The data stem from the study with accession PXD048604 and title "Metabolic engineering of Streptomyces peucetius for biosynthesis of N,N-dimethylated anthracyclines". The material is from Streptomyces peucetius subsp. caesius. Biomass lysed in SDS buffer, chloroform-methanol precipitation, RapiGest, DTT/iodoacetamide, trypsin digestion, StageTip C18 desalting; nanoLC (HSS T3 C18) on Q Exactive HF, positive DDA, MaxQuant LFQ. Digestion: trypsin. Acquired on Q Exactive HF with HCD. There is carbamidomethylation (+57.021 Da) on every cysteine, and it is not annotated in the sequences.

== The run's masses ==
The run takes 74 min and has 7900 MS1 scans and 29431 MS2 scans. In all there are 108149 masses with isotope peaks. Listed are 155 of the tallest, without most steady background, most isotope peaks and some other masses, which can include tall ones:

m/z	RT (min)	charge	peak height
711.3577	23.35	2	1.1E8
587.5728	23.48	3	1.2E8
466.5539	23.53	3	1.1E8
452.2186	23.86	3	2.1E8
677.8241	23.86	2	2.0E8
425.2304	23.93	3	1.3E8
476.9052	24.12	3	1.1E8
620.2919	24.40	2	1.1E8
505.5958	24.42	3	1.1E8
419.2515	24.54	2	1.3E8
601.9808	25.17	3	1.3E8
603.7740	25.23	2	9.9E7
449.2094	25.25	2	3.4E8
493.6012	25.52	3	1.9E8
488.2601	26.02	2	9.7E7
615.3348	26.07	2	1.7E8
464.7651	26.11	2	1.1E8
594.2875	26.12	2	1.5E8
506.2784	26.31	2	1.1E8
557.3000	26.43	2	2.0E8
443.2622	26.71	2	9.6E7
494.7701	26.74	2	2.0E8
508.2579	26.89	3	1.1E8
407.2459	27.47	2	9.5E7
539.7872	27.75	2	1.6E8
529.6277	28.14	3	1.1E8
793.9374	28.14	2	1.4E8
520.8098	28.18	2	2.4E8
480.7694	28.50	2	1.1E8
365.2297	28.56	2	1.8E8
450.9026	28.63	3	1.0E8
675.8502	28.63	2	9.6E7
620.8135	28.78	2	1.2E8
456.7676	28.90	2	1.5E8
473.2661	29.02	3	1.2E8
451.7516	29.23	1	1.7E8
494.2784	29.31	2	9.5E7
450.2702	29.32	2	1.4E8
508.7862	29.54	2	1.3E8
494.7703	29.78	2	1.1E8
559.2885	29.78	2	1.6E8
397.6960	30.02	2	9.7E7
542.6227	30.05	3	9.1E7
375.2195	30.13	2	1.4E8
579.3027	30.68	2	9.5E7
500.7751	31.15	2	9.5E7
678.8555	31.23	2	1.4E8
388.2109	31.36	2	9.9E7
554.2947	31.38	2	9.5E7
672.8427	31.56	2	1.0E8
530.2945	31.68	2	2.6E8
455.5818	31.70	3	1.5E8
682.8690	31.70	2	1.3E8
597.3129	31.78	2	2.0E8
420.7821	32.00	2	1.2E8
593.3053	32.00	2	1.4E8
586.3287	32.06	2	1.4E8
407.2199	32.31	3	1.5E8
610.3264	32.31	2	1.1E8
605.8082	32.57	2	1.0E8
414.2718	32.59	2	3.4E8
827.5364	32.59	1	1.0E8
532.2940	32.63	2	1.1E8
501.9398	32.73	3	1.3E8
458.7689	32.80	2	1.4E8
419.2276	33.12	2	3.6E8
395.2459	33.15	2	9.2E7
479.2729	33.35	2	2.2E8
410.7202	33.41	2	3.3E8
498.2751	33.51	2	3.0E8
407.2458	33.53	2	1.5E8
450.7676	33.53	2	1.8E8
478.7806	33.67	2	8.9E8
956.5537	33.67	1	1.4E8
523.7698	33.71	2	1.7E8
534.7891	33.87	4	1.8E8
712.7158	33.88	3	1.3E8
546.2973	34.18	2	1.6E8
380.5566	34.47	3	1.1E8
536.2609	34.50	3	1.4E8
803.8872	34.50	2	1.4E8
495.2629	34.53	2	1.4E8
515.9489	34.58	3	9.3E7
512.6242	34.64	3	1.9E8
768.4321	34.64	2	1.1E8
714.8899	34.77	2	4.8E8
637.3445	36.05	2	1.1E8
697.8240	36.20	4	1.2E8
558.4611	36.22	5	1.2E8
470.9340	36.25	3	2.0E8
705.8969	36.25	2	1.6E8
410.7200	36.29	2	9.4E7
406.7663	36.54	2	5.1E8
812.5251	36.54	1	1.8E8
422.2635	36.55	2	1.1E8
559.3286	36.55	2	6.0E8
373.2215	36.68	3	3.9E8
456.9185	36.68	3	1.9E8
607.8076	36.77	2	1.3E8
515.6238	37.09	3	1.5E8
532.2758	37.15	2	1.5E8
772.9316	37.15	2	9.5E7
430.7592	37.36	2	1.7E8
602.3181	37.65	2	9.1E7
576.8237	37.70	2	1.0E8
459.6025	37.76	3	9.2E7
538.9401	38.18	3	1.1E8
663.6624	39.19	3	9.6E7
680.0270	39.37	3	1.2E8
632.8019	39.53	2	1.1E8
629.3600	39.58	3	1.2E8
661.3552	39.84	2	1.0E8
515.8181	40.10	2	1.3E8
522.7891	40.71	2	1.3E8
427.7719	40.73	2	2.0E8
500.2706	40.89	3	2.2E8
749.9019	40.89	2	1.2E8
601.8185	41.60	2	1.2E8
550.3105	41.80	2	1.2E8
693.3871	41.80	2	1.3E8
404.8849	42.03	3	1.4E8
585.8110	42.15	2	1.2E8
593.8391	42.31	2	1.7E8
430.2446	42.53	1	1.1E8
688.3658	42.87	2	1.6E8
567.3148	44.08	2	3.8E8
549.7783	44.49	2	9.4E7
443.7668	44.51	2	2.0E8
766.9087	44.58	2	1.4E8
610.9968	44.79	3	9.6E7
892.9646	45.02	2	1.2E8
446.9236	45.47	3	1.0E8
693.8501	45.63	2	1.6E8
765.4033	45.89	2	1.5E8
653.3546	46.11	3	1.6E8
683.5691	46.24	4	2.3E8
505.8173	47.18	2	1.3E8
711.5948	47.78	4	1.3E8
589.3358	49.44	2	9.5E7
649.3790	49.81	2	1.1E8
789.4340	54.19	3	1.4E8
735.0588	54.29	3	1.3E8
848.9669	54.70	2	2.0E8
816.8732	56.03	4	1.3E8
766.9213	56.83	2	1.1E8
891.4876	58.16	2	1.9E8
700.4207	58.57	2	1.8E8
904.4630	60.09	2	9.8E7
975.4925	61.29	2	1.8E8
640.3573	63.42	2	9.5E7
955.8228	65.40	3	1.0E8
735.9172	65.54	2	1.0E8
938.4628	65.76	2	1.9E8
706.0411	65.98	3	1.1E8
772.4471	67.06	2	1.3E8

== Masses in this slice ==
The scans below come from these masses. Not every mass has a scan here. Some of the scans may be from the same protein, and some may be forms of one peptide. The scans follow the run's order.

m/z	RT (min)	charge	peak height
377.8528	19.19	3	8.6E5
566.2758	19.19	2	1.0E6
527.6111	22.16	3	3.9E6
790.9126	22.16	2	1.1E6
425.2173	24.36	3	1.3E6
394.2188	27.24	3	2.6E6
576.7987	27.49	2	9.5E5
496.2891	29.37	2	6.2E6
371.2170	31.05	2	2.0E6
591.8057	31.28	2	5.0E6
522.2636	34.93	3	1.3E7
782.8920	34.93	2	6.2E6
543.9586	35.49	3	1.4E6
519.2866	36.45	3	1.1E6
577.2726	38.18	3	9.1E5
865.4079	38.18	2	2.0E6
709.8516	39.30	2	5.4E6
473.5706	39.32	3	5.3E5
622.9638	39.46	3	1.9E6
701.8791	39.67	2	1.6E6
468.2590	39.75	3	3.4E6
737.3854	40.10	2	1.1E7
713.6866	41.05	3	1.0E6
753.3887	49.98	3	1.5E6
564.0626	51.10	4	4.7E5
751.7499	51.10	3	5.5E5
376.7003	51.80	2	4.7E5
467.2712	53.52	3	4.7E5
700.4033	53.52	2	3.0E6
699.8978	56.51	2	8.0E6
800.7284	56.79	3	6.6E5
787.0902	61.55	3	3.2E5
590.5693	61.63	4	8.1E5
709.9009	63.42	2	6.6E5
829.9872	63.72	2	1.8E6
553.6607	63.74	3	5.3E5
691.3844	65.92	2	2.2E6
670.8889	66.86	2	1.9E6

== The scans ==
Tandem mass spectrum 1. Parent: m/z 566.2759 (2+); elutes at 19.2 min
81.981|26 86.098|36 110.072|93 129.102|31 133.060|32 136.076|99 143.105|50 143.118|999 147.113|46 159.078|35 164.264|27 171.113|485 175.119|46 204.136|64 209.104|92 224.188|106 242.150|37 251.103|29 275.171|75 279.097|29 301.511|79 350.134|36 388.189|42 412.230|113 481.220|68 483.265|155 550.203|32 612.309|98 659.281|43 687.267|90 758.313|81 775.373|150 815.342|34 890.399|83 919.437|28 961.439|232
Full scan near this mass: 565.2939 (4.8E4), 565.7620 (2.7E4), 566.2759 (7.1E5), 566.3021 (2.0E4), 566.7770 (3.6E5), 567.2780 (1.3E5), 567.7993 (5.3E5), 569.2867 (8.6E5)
What each peak is:
147.113  y1
204.136  y2
275.171  y3
412.230  y4
483.265  y5
612.309  y6
775.373  y7
388.189  y7^2
890.399  y8
961.439  y9
481.220  y9^2
171.113  b2
242.150  b3
129.102  y1-H2O
143.118  a2
209.104  int. AH
251.103  int. DY-CO
279.097  int. DY
350.134  int. ADY
110.072  H immonium
136.076  Y immonium
Putative IDs:
1. AVADYEAHAGK - almost certain, 99%

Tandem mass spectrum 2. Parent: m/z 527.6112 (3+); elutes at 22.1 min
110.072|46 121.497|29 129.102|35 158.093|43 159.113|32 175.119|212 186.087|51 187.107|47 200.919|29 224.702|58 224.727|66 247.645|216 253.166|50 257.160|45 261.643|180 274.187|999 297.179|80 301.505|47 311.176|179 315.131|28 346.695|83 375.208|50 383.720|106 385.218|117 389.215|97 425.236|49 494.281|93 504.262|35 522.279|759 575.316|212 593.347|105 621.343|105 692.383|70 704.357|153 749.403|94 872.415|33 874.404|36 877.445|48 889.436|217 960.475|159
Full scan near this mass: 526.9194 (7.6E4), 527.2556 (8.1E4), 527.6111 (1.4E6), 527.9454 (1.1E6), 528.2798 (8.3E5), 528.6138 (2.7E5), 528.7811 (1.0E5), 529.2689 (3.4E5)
What each peak is:
175.119  y1
274.187  y2
389.215  y3
575.316  y5
704.357  y6
889.436  y8
960.475  y9
385.218  b3
522.279  b4
261.643  b4^2
621.343  b5
311.176  b5^2
692.383  b6
346.695  b6^2
749.403  b7
375.208  b7^2
158.093  y1-NH3
257.160  y2-NH3
872.415  y8-NH3
253.166  b2-NH3
504.262  b4-H2O
494.281  a4
159.113  int. SV-CO
186.087  int. GQ
187.107  int. SV
315.131  int. GQE
110.072  H immonium
Putative IDs:
1. LRDHVAGQESVDVR - almost certain, 99%

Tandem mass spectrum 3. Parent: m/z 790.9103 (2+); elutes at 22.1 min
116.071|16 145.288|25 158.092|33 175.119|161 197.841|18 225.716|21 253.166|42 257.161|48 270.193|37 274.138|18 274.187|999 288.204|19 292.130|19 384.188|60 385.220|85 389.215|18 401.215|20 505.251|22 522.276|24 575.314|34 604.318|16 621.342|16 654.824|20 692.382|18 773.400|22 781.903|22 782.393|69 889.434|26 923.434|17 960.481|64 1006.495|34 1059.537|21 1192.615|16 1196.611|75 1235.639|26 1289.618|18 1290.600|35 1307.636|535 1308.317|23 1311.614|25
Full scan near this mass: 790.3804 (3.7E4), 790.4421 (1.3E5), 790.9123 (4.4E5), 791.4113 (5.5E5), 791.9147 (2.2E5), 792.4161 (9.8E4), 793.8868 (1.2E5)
The same neutral mass as scan 2, at another charge and at about the same time. Recurring here: scan 2's b5, b6, y1, y2, y3, y5, y8 and y9.
What each peak is:
175.119  y1
274.187  y2
389.215  y3
575.314  y5
889.434  y8
960.481  y9
1059.537  y10
1196.611  y11
1311.614  y12
270.193  b2
385.220  b3
522.276  b4
621.342  b5
692.382  b6
1006.495  b9
1192.615  b11
1307.636  b12
158.092  y1-NH3
257.161  y2-NH3
253.166  b2-NH3
505.251  b4-NH3
604.318  b5-NH3
1289.618  b12-H2O
1290.600  b12-NH3
781.903  precursor-H2O^2
782.393  precursor-NH3^2
Putative IDs:
1. LRDHVAGQESVDVR - almost certain, 99%

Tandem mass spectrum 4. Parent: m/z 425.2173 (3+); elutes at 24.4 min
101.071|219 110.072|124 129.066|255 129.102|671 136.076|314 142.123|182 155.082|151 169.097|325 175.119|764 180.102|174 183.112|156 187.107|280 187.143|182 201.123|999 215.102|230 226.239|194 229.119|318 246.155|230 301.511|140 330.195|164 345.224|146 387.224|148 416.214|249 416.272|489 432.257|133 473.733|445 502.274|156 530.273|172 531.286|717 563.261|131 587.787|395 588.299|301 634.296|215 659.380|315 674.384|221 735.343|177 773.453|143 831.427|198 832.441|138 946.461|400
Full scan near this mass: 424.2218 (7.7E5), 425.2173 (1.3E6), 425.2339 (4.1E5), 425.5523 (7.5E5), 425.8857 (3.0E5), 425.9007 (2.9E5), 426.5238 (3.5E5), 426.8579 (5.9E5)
What each peak is:
175.119  y1
246.155  y2
345.224  y3
531.286  y5
659.380  y6
330.195  y6^2
831.427  y8
416.214  y8^2
946.461  y9
473.733  y9^2
530.273  y10^2
587.787  y11^2
215.102  b2
187.107  a2
201.123  int. DL-CO
229.119  int. DL
Putative IDs:
1. VDLDGDKDAVAR - almost certain, 99%

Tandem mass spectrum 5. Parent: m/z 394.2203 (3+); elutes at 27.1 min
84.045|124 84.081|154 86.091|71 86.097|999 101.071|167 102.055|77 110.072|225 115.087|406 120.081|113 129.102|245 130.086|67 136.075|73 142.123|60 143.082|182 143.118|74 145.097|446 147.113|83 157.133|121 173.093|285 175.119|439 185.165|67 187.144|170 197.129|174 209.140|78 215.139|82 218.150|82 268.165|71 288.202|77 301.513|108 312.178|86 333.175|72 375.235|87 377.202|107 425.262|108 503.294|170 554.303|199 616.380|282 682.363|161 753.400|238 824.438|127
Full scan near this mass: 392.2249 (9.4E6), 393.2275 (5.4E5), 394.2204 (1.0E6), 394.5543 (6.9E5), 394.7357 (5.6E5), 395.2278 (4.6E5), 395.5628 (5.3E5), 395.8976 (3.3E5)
What each peak is:
175.119  y1
312.178  y2
425.262  y3
554.303  y4
682.363  y5
753.400  y6
377.202  y6^2
824.438  y7
143.082  b2
333.175  y5-NH3^2
115.087  a2
145.097  int. TA-CO
173.093  int. TA
187.144  int. LT-CO
197.129  int. LT-H2O
215.139  int. LT
84.045  E-H2O immonium
86.097  L/I immonium
101.071  Q immonium
102.055  E immonium
110.072  H immonium
Putative IDs:
1. AALTAAQELHR - almost certain, 99%

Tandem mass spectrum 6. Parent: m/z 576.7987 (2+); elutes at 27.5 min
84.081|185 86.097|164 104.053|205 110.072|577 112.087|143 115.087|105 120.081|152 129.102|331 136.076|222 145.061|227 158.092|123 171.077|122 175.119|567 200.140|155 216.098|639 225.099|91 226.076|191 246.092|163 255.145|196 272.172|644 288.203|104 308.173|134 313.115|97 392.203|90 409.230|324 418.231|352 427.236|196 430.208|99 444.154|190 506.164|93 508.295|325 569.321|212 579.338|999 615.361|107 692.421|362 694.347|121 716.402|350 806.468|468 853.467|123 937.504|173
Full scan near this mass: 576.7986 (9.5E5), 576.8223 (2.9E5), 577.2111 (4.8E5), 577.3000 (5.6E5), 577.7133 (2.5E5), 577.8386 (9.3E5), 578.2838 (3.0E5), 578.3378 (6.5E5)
What each peak is:
175.119  y1
272.172  y2
409.230  y3
508.295  y4
579.338  y5
692.421  y6
806.468  y7
937.504  y8
145.061  b2
216.098  b3
158.092  y1-NH3
255.145  y2-NH3
392.203  y3-NH3
444.154  b5-NH3
246.092  int. MN
308.173  int. AVH
86.097  L/I immonium
104.053  M immonium
110.072  H immonium
112.087  R-NH3 immonium
Putative IDs:
1. SGAMNIAVHPR - highly likely, 90%
Source protein: RNA polymerase-binding protein RbpA (rbpA, A0ABY6I4U8)

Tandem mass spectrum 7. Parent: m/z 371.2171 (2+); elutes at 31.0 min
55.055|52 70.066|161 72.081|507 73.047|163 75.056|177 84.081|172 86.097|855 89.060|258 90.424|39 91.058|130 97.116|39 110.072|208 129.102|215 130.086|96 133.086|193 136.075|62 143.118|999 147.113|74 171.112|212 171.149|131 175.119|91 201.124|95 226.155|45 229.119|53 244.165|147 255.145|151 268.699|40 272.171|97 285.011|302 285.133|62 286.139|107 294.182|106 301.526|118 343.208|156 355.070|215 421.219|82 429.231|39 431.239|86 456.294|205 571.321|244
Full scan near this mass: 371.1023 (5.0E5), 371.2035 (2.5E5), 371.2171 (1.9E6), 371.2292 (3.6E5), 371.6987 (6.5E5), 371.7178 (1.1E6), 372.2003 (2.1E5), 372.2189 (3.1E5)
What each peak is:
175.119  y1
272.171  y2
343.208  y3
456.294  y4
571.321  y5
171.112  b2
286.139  b3
255.145  y2-NH3
143.118  a2
201.124  int. ID-CO
229.119  int. ID
70.066  P immonium
86.097  L/I immonium
Putative IDs:
1. GIDLAPR - highly likely, 95%
Source protein: RNA polymerase-binding protein RbpA (rbpA, A0ABY6I4U8)

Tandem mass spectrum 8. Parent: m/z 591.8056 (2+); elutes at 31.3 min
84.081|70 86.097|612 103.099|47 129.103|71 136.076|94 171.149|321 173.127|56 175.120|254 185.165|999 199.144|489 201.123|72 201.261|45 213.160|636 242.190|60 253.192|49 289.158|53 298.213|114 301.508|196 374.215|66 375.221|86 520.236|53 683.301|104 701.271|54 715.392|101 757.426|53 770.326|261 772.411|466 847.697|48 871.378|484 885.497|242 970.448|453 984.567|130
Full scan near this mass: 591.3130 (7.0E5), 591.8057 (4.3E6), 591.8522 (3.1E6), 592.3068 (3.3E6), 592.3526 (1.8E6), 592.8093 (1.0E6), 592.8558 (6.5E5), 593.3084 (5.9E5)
What each peak is:
175.120  y1
520.236  y4
683.301  y5
770.326  y6
871.378  y7
970.448  y8
213.160  b2
185.165  a2
171.149  int. VV-CO
173.127  int. VT-CO
199.144  int. VV
201.123  int. VT
86.097  L/I immonium
136.076  Y immonium
Putative IDs:
1. LVVTSYETDR - almost certain, 99%
Source protein: RNA polymerase-binding protein RbpA (rbpA, A0ABY6I4U8)

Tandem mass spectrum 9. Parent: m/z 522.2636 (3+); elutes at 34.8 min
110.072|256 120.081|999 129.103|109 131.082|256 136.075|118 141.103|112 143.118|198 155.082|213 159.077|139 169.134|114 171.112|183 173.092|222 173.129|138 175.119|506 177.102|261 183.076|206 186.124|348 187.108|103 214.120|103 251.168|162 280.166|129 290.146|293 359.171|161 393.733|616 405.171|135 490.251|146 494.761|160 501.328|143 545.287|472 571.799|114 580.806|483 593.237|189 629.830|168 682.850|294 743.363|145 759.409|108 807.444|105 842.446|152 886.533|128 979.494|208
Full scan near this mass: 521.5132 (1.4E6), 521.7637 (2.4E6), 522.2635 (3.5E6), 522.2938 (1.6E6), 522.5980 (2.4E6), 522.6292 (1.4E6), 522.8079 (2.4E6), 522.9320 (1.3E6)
What each peak is:
175.119  y1
501.328  y4
251.168  y4^2
393.733  y7^2
494.761  y9^2
545.287  y10^2
580.806  y11^2
682.850  y13^2
571.799  y11-H2O^2
183.076  b2-H2O
173.092  a2
143.118  int. GL-CO
171.112  int. GL
120.081  F immonium
Putative IDs:
1. EAGFATSDGLDAVRR - almost certain, 99%

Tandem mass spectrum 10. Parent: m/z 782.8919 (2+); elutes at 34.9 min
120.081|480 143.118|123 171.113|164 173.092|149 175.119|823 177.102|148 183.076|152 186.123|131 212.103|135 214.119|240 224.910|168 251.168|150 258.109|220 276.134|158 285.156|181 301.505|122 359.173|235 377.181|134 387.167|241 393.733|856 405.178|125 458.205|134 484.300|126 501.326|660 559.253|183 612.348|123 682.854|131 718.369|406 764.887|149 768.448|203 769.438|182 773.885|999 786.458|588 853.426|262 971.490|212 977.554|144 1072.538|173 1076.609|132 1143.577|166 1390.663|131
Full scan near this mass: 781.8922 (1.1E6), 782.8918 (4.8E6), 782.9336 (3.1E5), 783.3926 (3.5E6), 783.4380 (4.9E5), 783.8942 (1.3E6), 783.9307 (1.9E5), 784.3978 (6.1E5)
The same neutral mass as scan 9, at another charge and at about the same time. The peaks in common include scan 9's y1, y4, y7^2 and y13^2.
What each peak is:
175.119  y1
501.326  y4
786.458  y7
393.733  y7^2
682.854  y13^2
718.369  y14^2
258.109  b3
405.178  b4
1390.663  b14
484.300  y4-NH3
768.448  y7-H2O
769.438  y7-NH3
971.490  y9-NH3
1072.538  y10-NH3
1143.577  y11-NH3
183.076  b2-H2O
387.167  b4-H2O
458.205  b5-H2O
559.253  b6-H2O
173.092  a2
377.181  a4
773.885  precursor-H2O^2
143.118  int. GL-CO
171.113  int. GL
276.134  int. AGF
120.081  F immonium
Putative IDs:
1. EAGFATSDGLDAVRR - almost certain, 99%

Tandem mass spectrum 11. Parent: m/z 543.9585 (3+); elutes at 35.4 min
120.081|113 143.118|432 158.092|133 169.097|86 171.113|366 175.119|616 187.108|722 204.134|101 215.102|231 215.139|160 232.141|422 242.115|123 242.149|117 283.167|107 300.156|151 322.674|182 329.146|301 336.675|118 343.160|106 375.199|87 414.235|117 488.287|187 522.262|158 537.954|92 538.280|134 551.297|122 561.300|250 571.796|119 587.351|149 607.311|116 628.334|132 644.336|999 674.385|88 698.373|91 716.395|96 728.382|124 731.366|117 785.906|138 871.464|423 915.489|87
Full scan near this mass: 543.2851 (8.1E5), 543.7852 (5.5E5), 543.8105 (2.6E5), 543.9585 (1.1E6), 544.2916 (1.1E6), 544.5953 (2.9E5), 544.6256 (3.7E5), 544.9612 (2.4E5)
What each peak is:
175.119  y1
375.199  y3
488.287  y4
587.351  y5
716.395  y6
336.675  b5^2
522.262  b8^2
571.796  b9^2
628.334  b10^2
728.382  b12^2
158.092  y1-NH3
537.954  precursor-H2O^3
538.280  precursor-NH3^3
Putative IDs:
1. RTREELEEVLAER - almost certain, 99%
Source protein: RNA polymerase-binding protein RbpA (rbpA, A0ABY6I4U8)

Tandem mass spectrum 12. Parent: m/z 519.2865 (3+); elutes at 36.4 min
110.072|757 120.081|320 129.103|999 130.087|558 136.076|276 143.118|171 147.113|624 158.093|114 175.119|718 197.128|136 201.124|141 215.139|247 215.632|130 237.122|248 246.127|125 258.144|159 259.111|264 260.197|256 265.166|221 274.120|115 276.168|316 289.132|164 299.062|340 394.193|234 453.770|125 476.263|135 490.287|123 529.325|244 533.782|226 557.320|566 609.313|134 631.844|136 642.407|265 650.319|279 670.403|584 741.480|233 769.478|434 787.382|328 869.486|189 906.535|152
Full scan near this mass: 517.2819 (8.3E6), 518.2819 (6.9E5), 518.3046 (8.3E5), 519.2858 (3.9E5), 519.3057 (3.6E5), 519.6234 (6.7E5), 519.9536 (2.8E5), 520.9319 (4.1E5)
What each peak is:
147.113  y1
490.287  y4
650.319  y5
787.382  y6
394.193  y6^2
557.320  b5
670.403  b6
769.478  b7
906.535  b8
453.770  b8^2
533.782  b9^2
129.103  y1-H2O
130.087  y1-NH3
258.144  y2-H2O
631.844  b11-H2O^2
529.325  a5
642.407  a6
741.480  a7
197.128  int. PV
215.139  int. LT
246.127  int. CL-CO
274.120  int. CL
110.072  H immonium
120.081  F immonium
Putative IDs:
1. FRGPVIVHCLTEK - almost certain, 99%

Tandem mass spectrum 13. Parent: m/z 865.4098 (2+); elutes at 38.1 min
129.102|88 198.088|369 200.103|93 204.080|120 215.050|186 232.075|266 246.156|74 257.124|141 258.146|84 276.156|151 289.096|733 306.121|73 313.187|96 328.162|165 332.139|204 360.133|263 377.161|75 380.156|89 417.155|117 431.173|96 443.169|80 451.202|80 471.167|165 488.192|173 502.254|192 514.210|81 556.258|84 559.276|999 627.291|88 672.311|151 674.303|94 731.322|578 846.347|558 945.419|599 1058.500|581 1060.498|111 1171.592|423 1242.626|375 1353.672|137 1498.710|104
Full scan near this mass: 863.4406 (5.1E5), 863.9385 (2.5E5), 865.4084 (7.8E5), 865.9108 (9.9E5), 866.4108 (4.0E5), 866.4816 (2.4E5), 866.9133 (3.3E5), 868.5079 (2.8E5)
What each peak is:
276.156  y2
502.254  y4
559.276  y5
674.303  y6
731.322  y7
846.347  y8
945.419  y9
1058.500  y10
1171.592  y11
1242.626  y12
232.075  b2
289.096  b3
360.133  b4
488.192  b5
672.311  b7
129.102  y1-H2O
258.146  y2-H2O
471.167  b5-NH3
204.080  a2
332.139  a4
200.103  int. AQ
257.124  int. GAQ
313.187  int. QAL
328.162  int. GAQA
417.155  int. CGAQ
Putative IDs:
1. ACGAQALLVDGDGPEEK - almost certain, 99%
Source protein: RNA polymerase-binding protein RbpA (rbpA, A0ABY6I4U8)

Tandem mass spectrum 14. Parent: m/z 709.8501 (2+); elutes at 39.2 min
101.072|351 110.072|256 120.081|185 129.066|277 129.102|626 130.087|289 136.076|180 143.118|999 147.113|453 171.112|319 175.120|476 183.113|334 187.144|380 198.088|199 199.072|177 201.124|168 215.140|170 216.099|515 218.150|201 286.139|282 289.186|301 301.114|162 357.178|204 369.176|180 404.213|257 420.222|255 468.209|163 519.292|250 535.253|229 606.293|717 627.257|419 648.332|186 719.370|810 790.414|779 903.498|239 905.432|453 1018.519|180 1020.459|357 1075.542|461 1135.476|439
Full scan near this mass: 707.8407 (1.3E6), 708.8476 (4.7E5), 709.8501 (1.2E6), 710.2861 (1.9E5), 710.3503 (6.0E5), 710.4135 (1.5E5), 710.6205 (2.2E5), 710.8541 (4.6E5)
What each peak is:
147.113  y1
218.150  y2
289.186  y3
404.213  y4
535.253  y5
606.293  y6
719.370  y7
790.414  y8
903.498  y9
1018.519  y10
1075.542  y11
216.099  b2
129.102  y1-H2O
130.087  y1-NH3
201.124  y2-NH3
198.088  b2-H2O
199.072  b2-NH3
286.139  int. GDI
301.114  int. QGD
357.178  int. GDIA
101.072  Q immonium
Putative IDs:
1. TNQGDIAIAMDAAK - almost certain, 99%

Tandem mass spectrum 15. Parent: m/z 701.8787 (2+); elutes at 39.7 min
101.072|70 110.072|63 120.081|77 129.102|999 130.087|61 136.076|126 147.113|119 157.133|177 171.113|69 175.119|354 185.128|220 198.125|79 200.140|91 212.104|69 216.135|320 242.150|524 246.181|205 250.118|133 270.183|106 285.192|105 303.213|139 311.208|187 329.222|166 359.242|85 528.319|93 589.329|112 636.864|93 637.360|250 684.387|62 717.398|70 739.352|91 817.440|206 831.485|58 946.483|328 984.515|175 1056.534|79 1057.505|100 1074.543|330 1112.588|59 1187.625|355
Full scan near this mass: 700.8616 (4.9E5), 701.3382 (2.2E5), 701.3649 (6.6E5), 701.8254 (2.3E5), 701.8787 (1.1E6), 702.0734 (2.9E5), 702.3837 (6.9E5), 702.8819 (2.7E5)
What each peak is:
175.119  y1
359.242  y3
589.329  y5
817.440  y7
946.483  y8
1074.543  y9
1187.625  y10
216.135  b2
329.222  b3
1056.534  y9-H2O
1057.505  y9-NH3
198.125  b2-H2O
311.208  b3-H2O
101.072  Q immonium
Putative IDs:
1. SKLQEDLTEAIR - highly likely, 90%

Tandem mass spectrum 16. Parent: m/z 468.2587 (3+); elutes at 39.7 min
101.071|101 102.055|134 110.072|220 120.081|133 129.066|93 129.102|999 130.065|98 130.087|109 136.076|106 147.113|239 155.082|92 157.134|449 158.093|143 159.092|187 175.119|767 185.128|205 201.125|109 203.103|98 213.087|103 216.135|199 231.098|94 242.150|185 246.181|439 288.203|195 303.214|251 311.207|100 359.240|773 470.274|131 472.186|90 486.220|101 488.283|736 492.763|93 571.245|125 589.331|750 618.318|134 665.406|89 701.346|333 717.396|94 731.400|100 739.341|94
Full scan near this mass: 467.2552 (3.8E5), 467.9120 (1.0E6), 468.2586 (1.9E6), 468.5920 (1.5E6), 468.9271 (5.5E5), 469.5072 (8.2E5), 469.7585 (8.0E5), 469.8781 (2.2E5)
Same neutral mass as scan 15, in a different charge state and at about the same time. Shared peaks include that scan's b2, y1, y3 and y5.
What each peak is:
175.119  y1
288.203  y2
359.240  y3
488.283  y4
589.331  y5
216.135  b2
701.346  b6
158.093  y1-NH3
470.274  y4-H2O
311.207  b3-H2O
157.134  int. AI-CO
185.128  int. AI
203.103  int. TE-CO
213.087  int. TE-H2O
231.098  int. TE
242.150  int. LQ
486.220  int. LQED
101.071  Q immonium
102.055  E immonium
Putative IDs:
1. SKLQEDLTEAIR - almost certain, 99%

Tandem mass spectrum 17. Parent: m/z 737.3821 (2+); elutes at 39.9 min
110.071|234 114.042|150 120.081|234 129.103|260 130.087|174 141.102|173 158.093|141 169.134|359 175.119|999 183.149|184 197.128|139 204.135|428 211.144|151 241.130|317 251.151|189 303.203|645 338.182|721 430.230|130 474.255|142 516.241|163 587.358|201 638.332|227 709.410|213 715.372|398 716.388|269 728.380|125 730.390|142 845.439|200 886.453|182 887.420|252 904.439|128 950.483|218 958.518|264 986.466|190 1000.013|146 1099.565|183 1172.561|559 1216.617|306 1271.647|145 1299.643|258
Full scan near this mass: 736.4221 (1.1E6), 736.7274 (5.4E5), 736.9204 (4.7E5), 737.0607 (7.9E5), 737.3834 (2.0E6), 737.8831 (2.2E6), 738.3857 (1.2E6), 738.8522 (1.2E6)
Relative to scan 11, the neutral mass is about 156.10 Da lighter. Shared peaks include that scan's y1, y5 and y6.
What each peak is:
175.119  y1
587.358  y5
716.388  y6
845.439  y7
958.518  y8
1216.617  y10
516.241  b4
887.420  b7
986.466  b8
1099.565  b9
1299.643  b11
158.093  y1-NH3
241.130  b2-NH3
1271.647  a11
728.380  precursor-H2O^2
Putative IDs:
1. TREELEEVLAER - almost certain, 99%
Source protein: RNA polymerase-binding protein RbpA (rbpA, A0ABY6I4U8)

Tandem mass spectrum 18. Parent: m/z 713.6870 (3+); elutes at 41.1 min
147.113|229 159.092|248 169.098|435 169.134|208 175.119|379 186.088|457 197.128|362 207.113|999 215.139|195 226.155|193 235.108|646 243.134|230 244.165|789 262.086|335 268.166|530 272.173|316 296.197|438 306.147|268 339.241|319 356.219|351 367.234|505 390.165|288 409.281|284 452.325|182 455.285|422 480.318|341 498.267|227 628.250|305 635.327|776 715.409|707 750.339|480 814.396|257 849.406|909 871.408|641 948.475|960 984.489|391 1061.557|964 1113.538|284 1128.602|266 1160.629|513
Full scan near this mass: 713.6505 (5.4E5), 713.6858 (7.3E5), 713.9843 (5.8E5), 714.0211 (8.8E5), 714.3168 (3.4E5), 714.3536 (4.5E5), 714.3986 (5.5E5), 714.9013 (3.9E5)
What each peak is:
147.113  y1
635.327  y5
235.108  b2
306.147  b3
750.339  b7-H2O
207.113  a2
Putative IDs:
1. AYAYAVEHGATGIAEPYEVK - about even, 60%
Likely co-fragmented peptide: APVVLVVDASSQSR, 2+, precursor 714.40. Ions: b2 169.098, y1 175.119, b3 268.166, b4 367.234, b5 480.318, y8 849.406, y9 948.475, y10 1061.557, y11 1160.629

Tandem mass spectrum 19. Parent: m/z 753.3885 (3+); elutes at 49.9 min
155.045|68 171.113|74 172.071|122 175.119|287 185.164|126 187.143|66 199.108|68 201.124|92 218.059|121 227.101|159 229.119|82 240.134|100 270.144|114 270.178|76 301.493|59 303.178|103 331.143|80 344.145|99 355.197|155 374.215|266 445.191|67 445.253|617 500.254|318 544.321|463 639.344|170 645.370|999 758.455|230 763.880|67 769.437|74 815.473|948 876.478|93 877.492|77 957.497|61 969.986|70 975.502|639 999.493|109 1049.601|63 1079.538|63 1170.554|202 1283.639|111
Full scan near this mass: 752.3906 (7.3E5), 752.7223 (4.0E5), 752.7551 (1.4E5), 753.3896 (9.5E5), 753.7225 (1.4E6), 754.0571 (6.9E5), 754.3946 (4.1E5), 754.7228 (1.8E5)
What each peak is:
175.119  y1
303.178  y2
374.215  y3
445.253  y4
544.321  y5
645.370  y6
758.455  y7
815.473  y8
975.502  y9
172.071  b2
639.344  b6
1170.554  b11
1283.639  b12
957.497  y9-H2O
155.045  b2-NH3
969.986  b19-NH3^2
171.113  int. GL
199.108  int. PE-CO
201.124  int. IS
218.059  int. CG
227.101  int. PE
229.119  int. LD
331.143  int. LCG
344.145  int. LDD
355.197  int. PEK
445.191  int. TLDD
Putative IDs:
1. GNPEKISTLDDLCGLTVAAQR - almost certain, 98%

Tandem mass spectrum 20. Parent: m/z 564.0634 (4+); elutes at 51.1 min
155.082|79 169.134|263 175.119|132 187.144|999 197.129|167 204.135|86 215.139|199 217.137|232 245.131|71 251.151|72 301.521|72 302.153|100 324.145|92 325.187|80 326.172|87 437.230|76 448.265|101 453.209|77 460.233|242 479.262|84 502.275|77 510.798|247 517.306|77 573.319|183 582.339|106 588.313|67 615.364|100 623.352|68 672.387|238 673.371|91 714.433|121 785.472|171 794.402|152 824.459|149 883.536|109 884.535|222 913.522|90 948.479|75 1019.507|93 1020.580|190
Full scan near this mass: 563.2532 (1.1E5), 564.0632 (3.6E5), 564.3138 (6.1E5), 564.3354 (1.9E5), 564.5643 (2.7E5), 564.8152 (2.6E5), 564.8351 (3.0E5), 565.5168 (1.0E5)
What each peak is:
204.135  y2
582.339  y5
824.459  y7
1020.580  y9
510.798  y9^2
623.352  y12^2
215.139  b2
502.275  y9-NH3^2
197.129  b2-H2O
187.144  a2
325.187  int. GAPV
326.172  int. PVE
453.209  int. HLSD
479.262  int. LEVH
Putative IDs:
1. TLLEVHLSDPGAPVELHQLGK - highly likely, 90%
Likely co-fragmented peptide: LTQLVLPGMR, 2+, precursor 564.34. Ions: y1 175.119, y4 460.233, y5 573.319, y6 672.387, y7 785.472

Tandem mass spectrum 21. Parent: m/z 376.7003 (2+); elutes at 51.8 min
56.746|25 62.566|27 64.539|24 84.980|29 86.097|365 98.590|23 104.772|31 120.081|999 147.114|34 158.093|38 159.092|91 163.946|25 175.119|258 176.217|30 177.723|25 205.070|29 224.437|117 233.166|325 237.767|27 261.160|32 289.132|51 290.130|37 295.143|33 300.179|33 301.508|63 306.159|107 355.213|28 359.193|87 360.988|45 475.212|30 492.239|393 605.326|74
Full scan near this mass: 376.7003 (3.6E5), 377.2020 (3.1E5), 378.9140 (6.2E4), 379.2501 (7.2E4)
What each peak is: -
Putative IDs: none found

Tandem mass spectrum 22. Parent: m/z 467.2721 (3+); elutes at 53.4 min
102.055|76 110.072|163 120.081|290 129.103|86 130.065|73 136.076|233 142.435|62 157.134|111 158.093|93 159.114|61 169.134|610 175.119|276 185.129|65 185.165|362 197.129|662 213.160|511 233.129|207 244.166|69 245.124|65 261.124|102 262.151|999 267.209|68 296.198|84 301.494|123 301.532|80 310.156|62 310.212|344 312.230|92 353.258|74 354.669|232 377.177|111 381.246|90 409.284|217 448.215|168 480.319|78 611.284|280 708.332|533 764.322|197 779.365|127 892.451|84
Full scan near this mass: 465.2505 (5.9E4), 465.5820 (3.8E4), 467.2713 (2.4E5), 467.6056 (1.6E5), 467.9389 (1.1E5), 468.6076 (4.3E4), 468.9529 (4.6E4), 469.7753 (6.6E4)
What each peak is:
175.119  y1
262.151  y2
377.177  y3
448.215  y4
611.284  y5
708.332  y6
354.669  y6^2
779.365  y7
892.451  y8
213.160  b2
312.230  b3
409.284  b4
158.093  y1-NH3
245.124  y2-NH3
185.165  a2
157.134  int. IA-CO
169.134  int. VP-CO
185.129  int. IA
197.129  int. VP
233.129  int. PY-CO
261.124  int. PY
296.198  int. VPV
310.212  int. LVP
136.076  Y immonium
Putative IDs:
1. VLVPVIAPYADSR - almost certain, 99%
Source protein: Adenylyl-sulfate kinase (cysC, A0ABY6IDW8)

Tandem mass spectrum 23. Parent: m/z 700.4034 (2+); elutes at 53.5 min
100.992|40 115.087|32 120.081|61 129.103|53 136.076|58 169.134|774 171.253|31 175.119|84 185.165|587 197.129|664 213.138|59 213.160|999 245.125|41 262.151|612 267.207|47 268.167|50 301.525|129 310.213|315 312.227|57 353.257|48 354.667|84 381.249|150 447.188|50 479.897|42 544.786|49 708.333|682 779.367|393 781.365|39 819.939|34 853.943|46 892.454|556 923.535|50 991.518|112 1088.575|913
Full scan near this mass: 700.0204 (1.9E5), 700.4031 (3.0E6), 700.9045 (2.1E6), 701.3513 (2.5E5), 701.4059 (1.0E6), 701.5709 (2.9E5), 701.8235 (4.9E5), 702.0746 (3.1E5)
Same neutral mass as scan 22, at another charge and at about the same time. Recurring here: scan 22's b2, b3, y1, y2, y6, y6^2, y7 and y8.
What each peak is:
175.119  y1
262.151  y2
708.333  y6
354.667  y6^2
779.367  y7
892.454  y8
991.518  y9
1088.575  y10
544.786  y10^2
213.160  b2
312.227  b3
245.125  y2-NH3
185.165  a2
169.134  int. VP-CO
197.129  int. VP
310.213  int. LVP
381.249  int. PVIA
447.188  int. PYAD
136.076  Y immonium
Putative IDs:
1. VLVPVIAPYADSR - almost certain, 99%
Source protein: Adenylyl-sulfate kinase (cysC, A0ABY6IDW8)

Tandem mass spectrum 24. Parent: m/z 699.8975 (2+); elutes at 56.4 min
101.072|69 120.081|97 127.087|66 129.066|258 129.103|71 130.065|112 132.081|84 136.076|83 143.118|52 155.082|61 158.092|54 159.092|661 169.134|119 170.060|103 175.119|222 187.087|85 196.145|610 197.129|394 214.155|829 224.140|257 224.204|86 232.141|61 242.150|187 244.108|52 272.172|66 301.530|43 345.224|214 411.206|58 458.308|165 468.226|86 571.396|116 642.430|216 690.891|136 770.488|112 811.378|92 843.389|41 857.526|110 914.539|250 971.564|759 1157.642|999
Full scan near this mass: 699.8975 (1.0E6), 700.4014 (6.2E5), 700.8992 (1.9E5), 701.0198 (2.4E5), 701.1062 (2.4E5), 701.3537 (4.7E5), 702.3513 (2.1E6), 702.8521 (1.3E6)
What each peak is:
175.119  y1
345.224  y3
458.308  y4
571.396  y5
642.430  y6
770.488  y7
857.526  y8
914.539  y9
971.564  y10
1157.642  y11
242.150  b2
158.092  y1-NH3
224.140  b2-H2O
411.206  b3-NH3
468.226  b4-NH3
811.378  b8-NH3
101.072  a1
214.155  a2
690.891  precursor-H2O^2
244.108  int. WG
159.092  W immonium
Putative IDs:
1. QIWGGSQALLGLR - almost certain, 99%

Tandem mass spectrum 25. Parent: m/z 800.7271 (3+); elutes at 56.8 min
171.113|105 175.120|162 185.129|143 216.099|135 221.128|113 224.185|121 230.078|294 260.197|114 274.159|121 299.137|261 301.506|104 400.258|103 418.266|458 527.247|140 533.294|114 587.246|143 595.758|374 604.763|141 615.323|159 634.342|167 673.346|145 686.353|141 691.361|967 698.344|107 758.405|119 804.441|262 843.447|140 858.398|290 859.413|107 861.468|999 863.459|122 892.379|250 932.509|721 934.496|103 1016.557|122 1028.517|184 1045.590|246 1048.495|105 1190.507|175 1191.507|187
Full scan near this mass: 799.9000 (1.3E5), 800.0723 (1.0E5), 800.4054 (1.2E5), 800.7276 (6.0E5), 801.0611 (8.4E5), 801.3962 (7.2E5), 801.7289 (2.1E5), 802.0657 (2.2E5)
What each peak is:
260.197  y2
418.266  y4
533.294  y5
634.342  y6
691.361  y7
804.441  y8
861.468  y9
932.509  y10
1045.590  y11
230.078  b2
892.379  b8
604.763  b11^2
400.258  y4-H2O
673.346  y7-H2O
1190.507  b11-H2O
595.758  b11-H2O^2
171.113  int. GL
185.129  int. LA
216.099  int. SQ
1191.507  b11-H2O+i
Putative IDs:
1. DNSDNKAFSQTFLAGLGTDGTIK - almost certain, 99%

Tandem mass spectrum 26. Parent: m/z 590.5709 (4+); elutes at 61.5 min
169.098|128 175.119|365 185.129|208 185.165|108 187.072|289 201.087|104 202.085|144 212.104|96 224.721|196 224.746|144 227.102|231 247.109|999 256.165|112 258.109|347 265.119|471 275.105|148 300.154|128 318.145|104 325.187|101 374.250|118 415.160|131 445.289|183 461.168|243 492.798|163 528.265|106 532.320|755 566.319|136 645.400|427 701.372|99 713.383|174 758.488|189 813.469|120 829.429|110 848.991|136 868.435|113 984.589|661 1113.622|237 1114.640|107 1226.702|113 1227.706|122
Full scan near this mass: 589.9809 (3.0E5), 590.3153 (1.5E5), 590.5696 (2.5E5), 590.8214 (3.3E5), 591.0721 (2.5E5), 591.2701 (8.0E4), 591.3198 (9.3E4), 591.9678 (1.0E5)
What each peak is:
175.119  y1
374.250  y3
445.289  y4
532.320  y5
645.400  y6
758.488  y7
984.589  y9
492.798  y9^2
1113.622  y10
1226.702  y11
813.469  y15^2
848.991  y16^2
566.319  y16^3
275.105  b2-H2O
461.168  b4-H2O
265.119  a2
185.129  int. AL
187.072  int. AD
201.087  int. AE
227.102  int. EP
256.165  int. ALA
258.109  int. ADA
300.154  int. DAL
1227.706  y11+i
Putative IDs:
1. EYADALAAAEKLEPELLSAAKR - almost certain, 99%

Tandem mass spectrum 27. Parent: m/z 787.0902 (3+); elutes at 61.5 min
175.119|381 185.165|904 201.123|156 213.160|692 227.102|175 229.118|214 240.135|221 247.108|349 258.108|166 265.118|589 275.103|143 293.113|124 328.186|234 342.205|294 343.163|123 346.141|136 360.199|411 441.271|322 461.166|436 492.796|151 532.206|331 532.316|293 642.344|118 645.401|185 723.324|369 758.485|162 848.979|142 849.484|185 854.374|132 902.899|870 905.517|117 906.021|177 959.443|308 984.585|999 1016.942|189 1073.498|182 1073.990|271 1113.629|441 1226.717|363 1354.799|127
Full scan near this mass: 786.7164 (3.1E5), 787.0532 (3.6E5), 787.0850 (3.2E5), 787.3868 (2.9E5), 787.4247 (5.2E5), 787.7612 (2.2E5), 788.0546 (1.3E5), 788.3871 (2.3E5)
The same neutral mass as scan 26, at another charge and at about the same time. Recurring here: that scan's y5, y6, y7, y9, y9^2, y10, y11 and y16^2.
What each peak is:
175.119  y1
532.316  y5
645.401  y6
758.485  y7
984.585  y9
492.796  y9^2
1113.629  y10
1226.717  y11
1354.799  y12
848.979  y16^2
905.517  y17^2
293.113  b2
275.103  b2-H2O
346.141  b3-H2O
461.166  b4-H2O
532.206  b5-H2O
265.118  a2
201.123  int. LS
227.102  int. EP
258.108  int. ADA
343.163  int. AAAE
849.484  y16^2+i
906.021  y17^2+i
Putative IDs:
1. EYADALAAAEKLEPELLSAAKR - almost certain, 99%

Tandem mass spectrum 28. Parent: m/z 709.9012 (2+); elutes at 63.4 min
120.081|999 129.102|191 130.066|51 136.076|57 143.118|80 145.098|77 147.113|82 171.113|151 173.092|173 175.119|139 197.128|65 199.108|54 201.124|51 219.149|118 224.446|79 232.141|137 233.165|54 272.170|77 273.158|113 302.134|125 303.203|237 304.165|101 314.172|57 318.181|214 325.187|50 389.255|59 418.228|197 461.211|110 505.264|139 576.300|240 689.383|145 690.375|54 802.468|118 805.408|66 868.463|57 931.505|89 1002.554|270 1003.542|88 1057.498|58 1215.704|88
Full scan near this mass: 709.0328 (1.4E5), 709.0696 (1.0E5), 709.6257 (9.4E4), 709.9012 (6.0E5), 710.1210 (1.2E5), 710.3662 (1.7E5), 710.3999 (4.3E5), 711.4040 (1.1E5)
What each peak is:
147.113  y1
303.203  y3
418.228  y4
505.264  y5
576.300  y6
689.383  y7
802.468  y8
931.505  y9
1002.554  y10
171.113  b2
318.181  b3
129.102  y1-H2O
143.118  a2
304.165  int. GFV
314.172  int. AEL
120.081  F immonium
Putative IDs:
1. IGFVAELLASN(+0.98)GVK - almost certain, 99%
Source protein: Adenylyl-sulfate kinase (cysC, A0ABY6IDW8)

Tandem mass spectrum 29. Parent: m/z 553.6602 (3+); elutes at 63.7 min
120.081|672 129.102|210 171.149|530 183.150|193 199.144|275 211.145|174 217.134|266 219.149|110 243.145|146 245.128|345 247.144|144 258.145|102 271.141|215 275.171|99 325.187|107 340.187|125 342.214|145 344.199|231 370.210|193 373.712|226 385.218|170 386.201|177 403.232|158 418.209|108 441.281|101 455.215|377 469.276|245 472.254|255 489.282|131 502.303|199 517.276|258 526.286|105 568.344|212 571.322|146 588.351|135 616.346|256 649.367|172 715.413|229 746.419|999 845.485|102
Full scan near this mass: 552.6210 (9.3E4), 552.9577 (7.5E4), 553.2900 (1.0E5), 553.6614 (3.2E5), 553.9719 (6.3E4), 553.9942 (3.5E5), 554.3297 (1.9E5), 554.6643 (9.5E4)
What each peak is:
275.171  y2
403.232  y3
502.303  y4
649.367  y5
325.187  y5^2
746.419  y6
373.712  y6^2
845.485  y7
199.144  b2
469.276  b6
568.344  b7
715.413  b8
129.102  y1-H2O
258.145  y2-NH3
385.218  y3-H2O
386.201  y3-NH3
171.149  a2
441.281  a6
217.134  int. PF-CO
219.149  int. VF-CO
245.128  int. PF
247.144  int. VF
271.141  int. VGGG
344.199  int. VPF
472.254  int. PFVQ
120.081  F immonium
Putative IDs:
1. VVVGGGVFVVPFVQQK - almost certain, 99%

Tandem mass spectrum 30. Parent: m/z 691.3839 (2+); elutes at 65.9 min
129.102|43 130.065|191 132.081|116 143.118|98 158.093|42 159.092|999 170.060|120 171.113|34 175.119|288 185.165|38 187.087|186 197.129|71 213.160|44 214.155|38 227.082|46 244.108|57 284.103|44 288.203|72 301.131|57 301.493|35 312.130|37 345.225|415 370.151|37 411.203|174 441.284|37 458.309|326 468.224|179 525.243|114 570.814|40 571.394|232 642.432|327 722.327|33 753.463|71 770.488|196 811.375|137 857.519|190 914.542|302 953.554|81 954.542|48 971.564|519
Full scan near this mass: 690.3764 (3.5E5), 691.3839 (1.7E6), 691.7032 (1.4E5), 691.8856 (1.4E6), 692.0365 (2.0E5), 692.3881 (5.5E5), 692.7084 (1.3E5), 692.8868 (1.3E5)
Relative to scan 24, this peptide measures about 17.03 Da lighter. Recurring here: scan 24's y3, y4, y5, y6, y7, y8, y9 and y10.
What each peak is:
175.119  y1
288.203  y2
345.225  y3
458.309  y4
571.394  y5
642.432  y6
770.488  y7
857.519  y8
914.542  y9
971.564  y10
411.203  b3
468.224  b4
525.243  b5
811.375  b8
158.093  y1-NH3
441.284  y4-NH3
753.463  y7-NH3
953.554  y10-H2O
954.542  y10-NH3
570.814  y11-NH3^2
722.327  b7-H2O
197.129  a2
143.118  int. LG-CO
171.113  int. LG
244.108  int. WG
301.131  int. WGG
159.092  W immonium
Putative IDs:
1. (-17.03)-QIWGGSQALLGLR - almost certain, 99%

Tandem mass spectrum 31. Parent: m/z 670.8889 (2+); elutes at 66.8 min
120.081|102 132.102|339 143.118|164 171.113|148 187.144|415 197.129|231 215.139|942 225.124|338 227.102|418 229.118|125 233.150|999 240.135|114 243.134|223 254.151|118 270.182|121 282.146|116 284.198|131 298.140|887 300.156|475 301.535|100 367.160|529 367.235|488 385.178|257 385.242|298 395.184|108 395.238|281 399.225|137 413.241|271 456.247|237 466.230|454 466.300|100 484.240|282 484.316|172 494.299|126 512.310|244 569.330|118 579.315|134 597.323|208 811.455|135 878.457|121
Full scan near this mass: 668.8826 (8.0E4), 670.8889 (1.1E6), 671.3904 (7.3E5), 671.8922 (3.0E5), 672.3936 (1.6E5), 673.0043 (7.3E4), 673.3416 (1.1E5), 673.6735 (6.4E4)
What each peak is:
171.113  b2
300.156  b3
399.225  b4
512.310  b5
569.330  b6
811.455  y8-H2O
282.146  b3-H2O
494.299  b5-H2O
143.118  a2
484.316  a5
Putative IDs:
1. AVEVLGRAGVDVR - less likely, 25%

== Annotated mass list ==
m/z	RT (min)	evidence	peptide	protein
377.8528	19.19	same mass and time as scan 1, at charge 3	AVADYEAHAGK	-
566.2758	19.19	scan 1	AVADYEAHAGK	-
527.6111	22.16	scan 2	LRDHVAGQESVDVR	-
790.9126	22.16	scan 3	LRDHVAGQESVDVR	-
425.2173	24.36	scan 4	VDLDGDKDAVAR	-
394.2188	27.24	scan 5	AALTAAQELHR	-
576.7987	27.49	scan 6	SGAMNIAVHPR	rbpA
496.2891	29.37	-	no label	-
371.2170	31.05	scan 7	GIDLAPR	rbpA
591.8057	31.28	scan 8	LVVTSYETDR	rbpA
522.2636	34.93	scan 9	EAGFATSDGLDAVRR	-
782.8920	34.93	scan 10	EAGFATSDGLDAVRR	-
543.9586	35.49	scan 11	RTREELEEVLAER	rbpA
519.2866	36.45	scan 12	FRGPVIVHCLTEK	-
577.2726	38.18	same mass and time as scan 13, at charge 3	ACGAQALLVDGDGPEEK	rbpA
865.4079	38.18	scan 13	ACGAQALLVDGDGPEEK	rbpA
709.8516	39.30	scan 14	TNQGDIAIAMDAAK	-
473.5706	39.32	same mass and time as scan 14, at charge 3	TNQGDIAIAMDAAK	-
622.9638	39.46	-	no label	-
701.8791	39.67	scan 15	SKLQEDLTEAIR	-
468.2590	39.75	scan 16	SKLQEDLTEAIR	-
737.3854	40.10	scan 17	TREELEEVLAER	rbpA
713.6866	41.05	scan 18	AYAYAVEHGATGIAEPYEVK (uncertain)	-
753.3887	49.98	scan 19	GNPEKISTLDDLCGLTVAAQR	-
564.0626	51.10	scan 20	TLLEVHLSDPGAPVELHQLGK	-
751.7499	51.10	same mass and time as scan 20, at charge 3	TLLEVHLSDPGAPVELHQLGK	-
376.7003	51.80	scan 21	no label	-
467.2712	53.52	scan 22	VLVPVIAPYADSR	cysC
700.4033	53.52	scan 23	VLVPVIAPYADSR	cysC
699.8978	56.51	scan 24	QIWGGSQALLGLR	-
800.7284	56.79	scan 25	DNSDNKAFSQTFLAGLGTDGTIK	-
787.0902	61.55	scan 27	EYADALAAAEKLEPELLSAAKR	-
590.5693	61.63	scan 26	EYADALAAAEKLEPELLSAAKR	-
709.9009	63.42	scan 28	IGFVAELLASN(+0.98)GVK	cysC
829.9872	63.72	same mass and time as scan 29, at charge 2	VVVGGGVFVVPFVQQK	-
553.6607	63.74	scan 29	VVVGGGVFVVPFVQQK	-
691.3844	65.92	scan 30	(-17.03)-QIWGGSQALLGLR	-
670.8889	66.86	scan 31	AVEVLGRAGVDVR (only a guess)	-

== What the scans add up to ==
- Scans 6, 7, 8, 11, 13 and 17: 6 peptides of RNA polymerase-binding protein RbpA (rbpA, A0ABY6I4U8). These scans cover residues 11-27, 58-74, 90-102 and 108-118 of its 124 residues.
- Scans 22, 23 and 28: 2 peptides of Adenylyl-sulfate kinase (cysC, A0ABY6IDW8). These scans cover residues 75-101 of its 188 residues.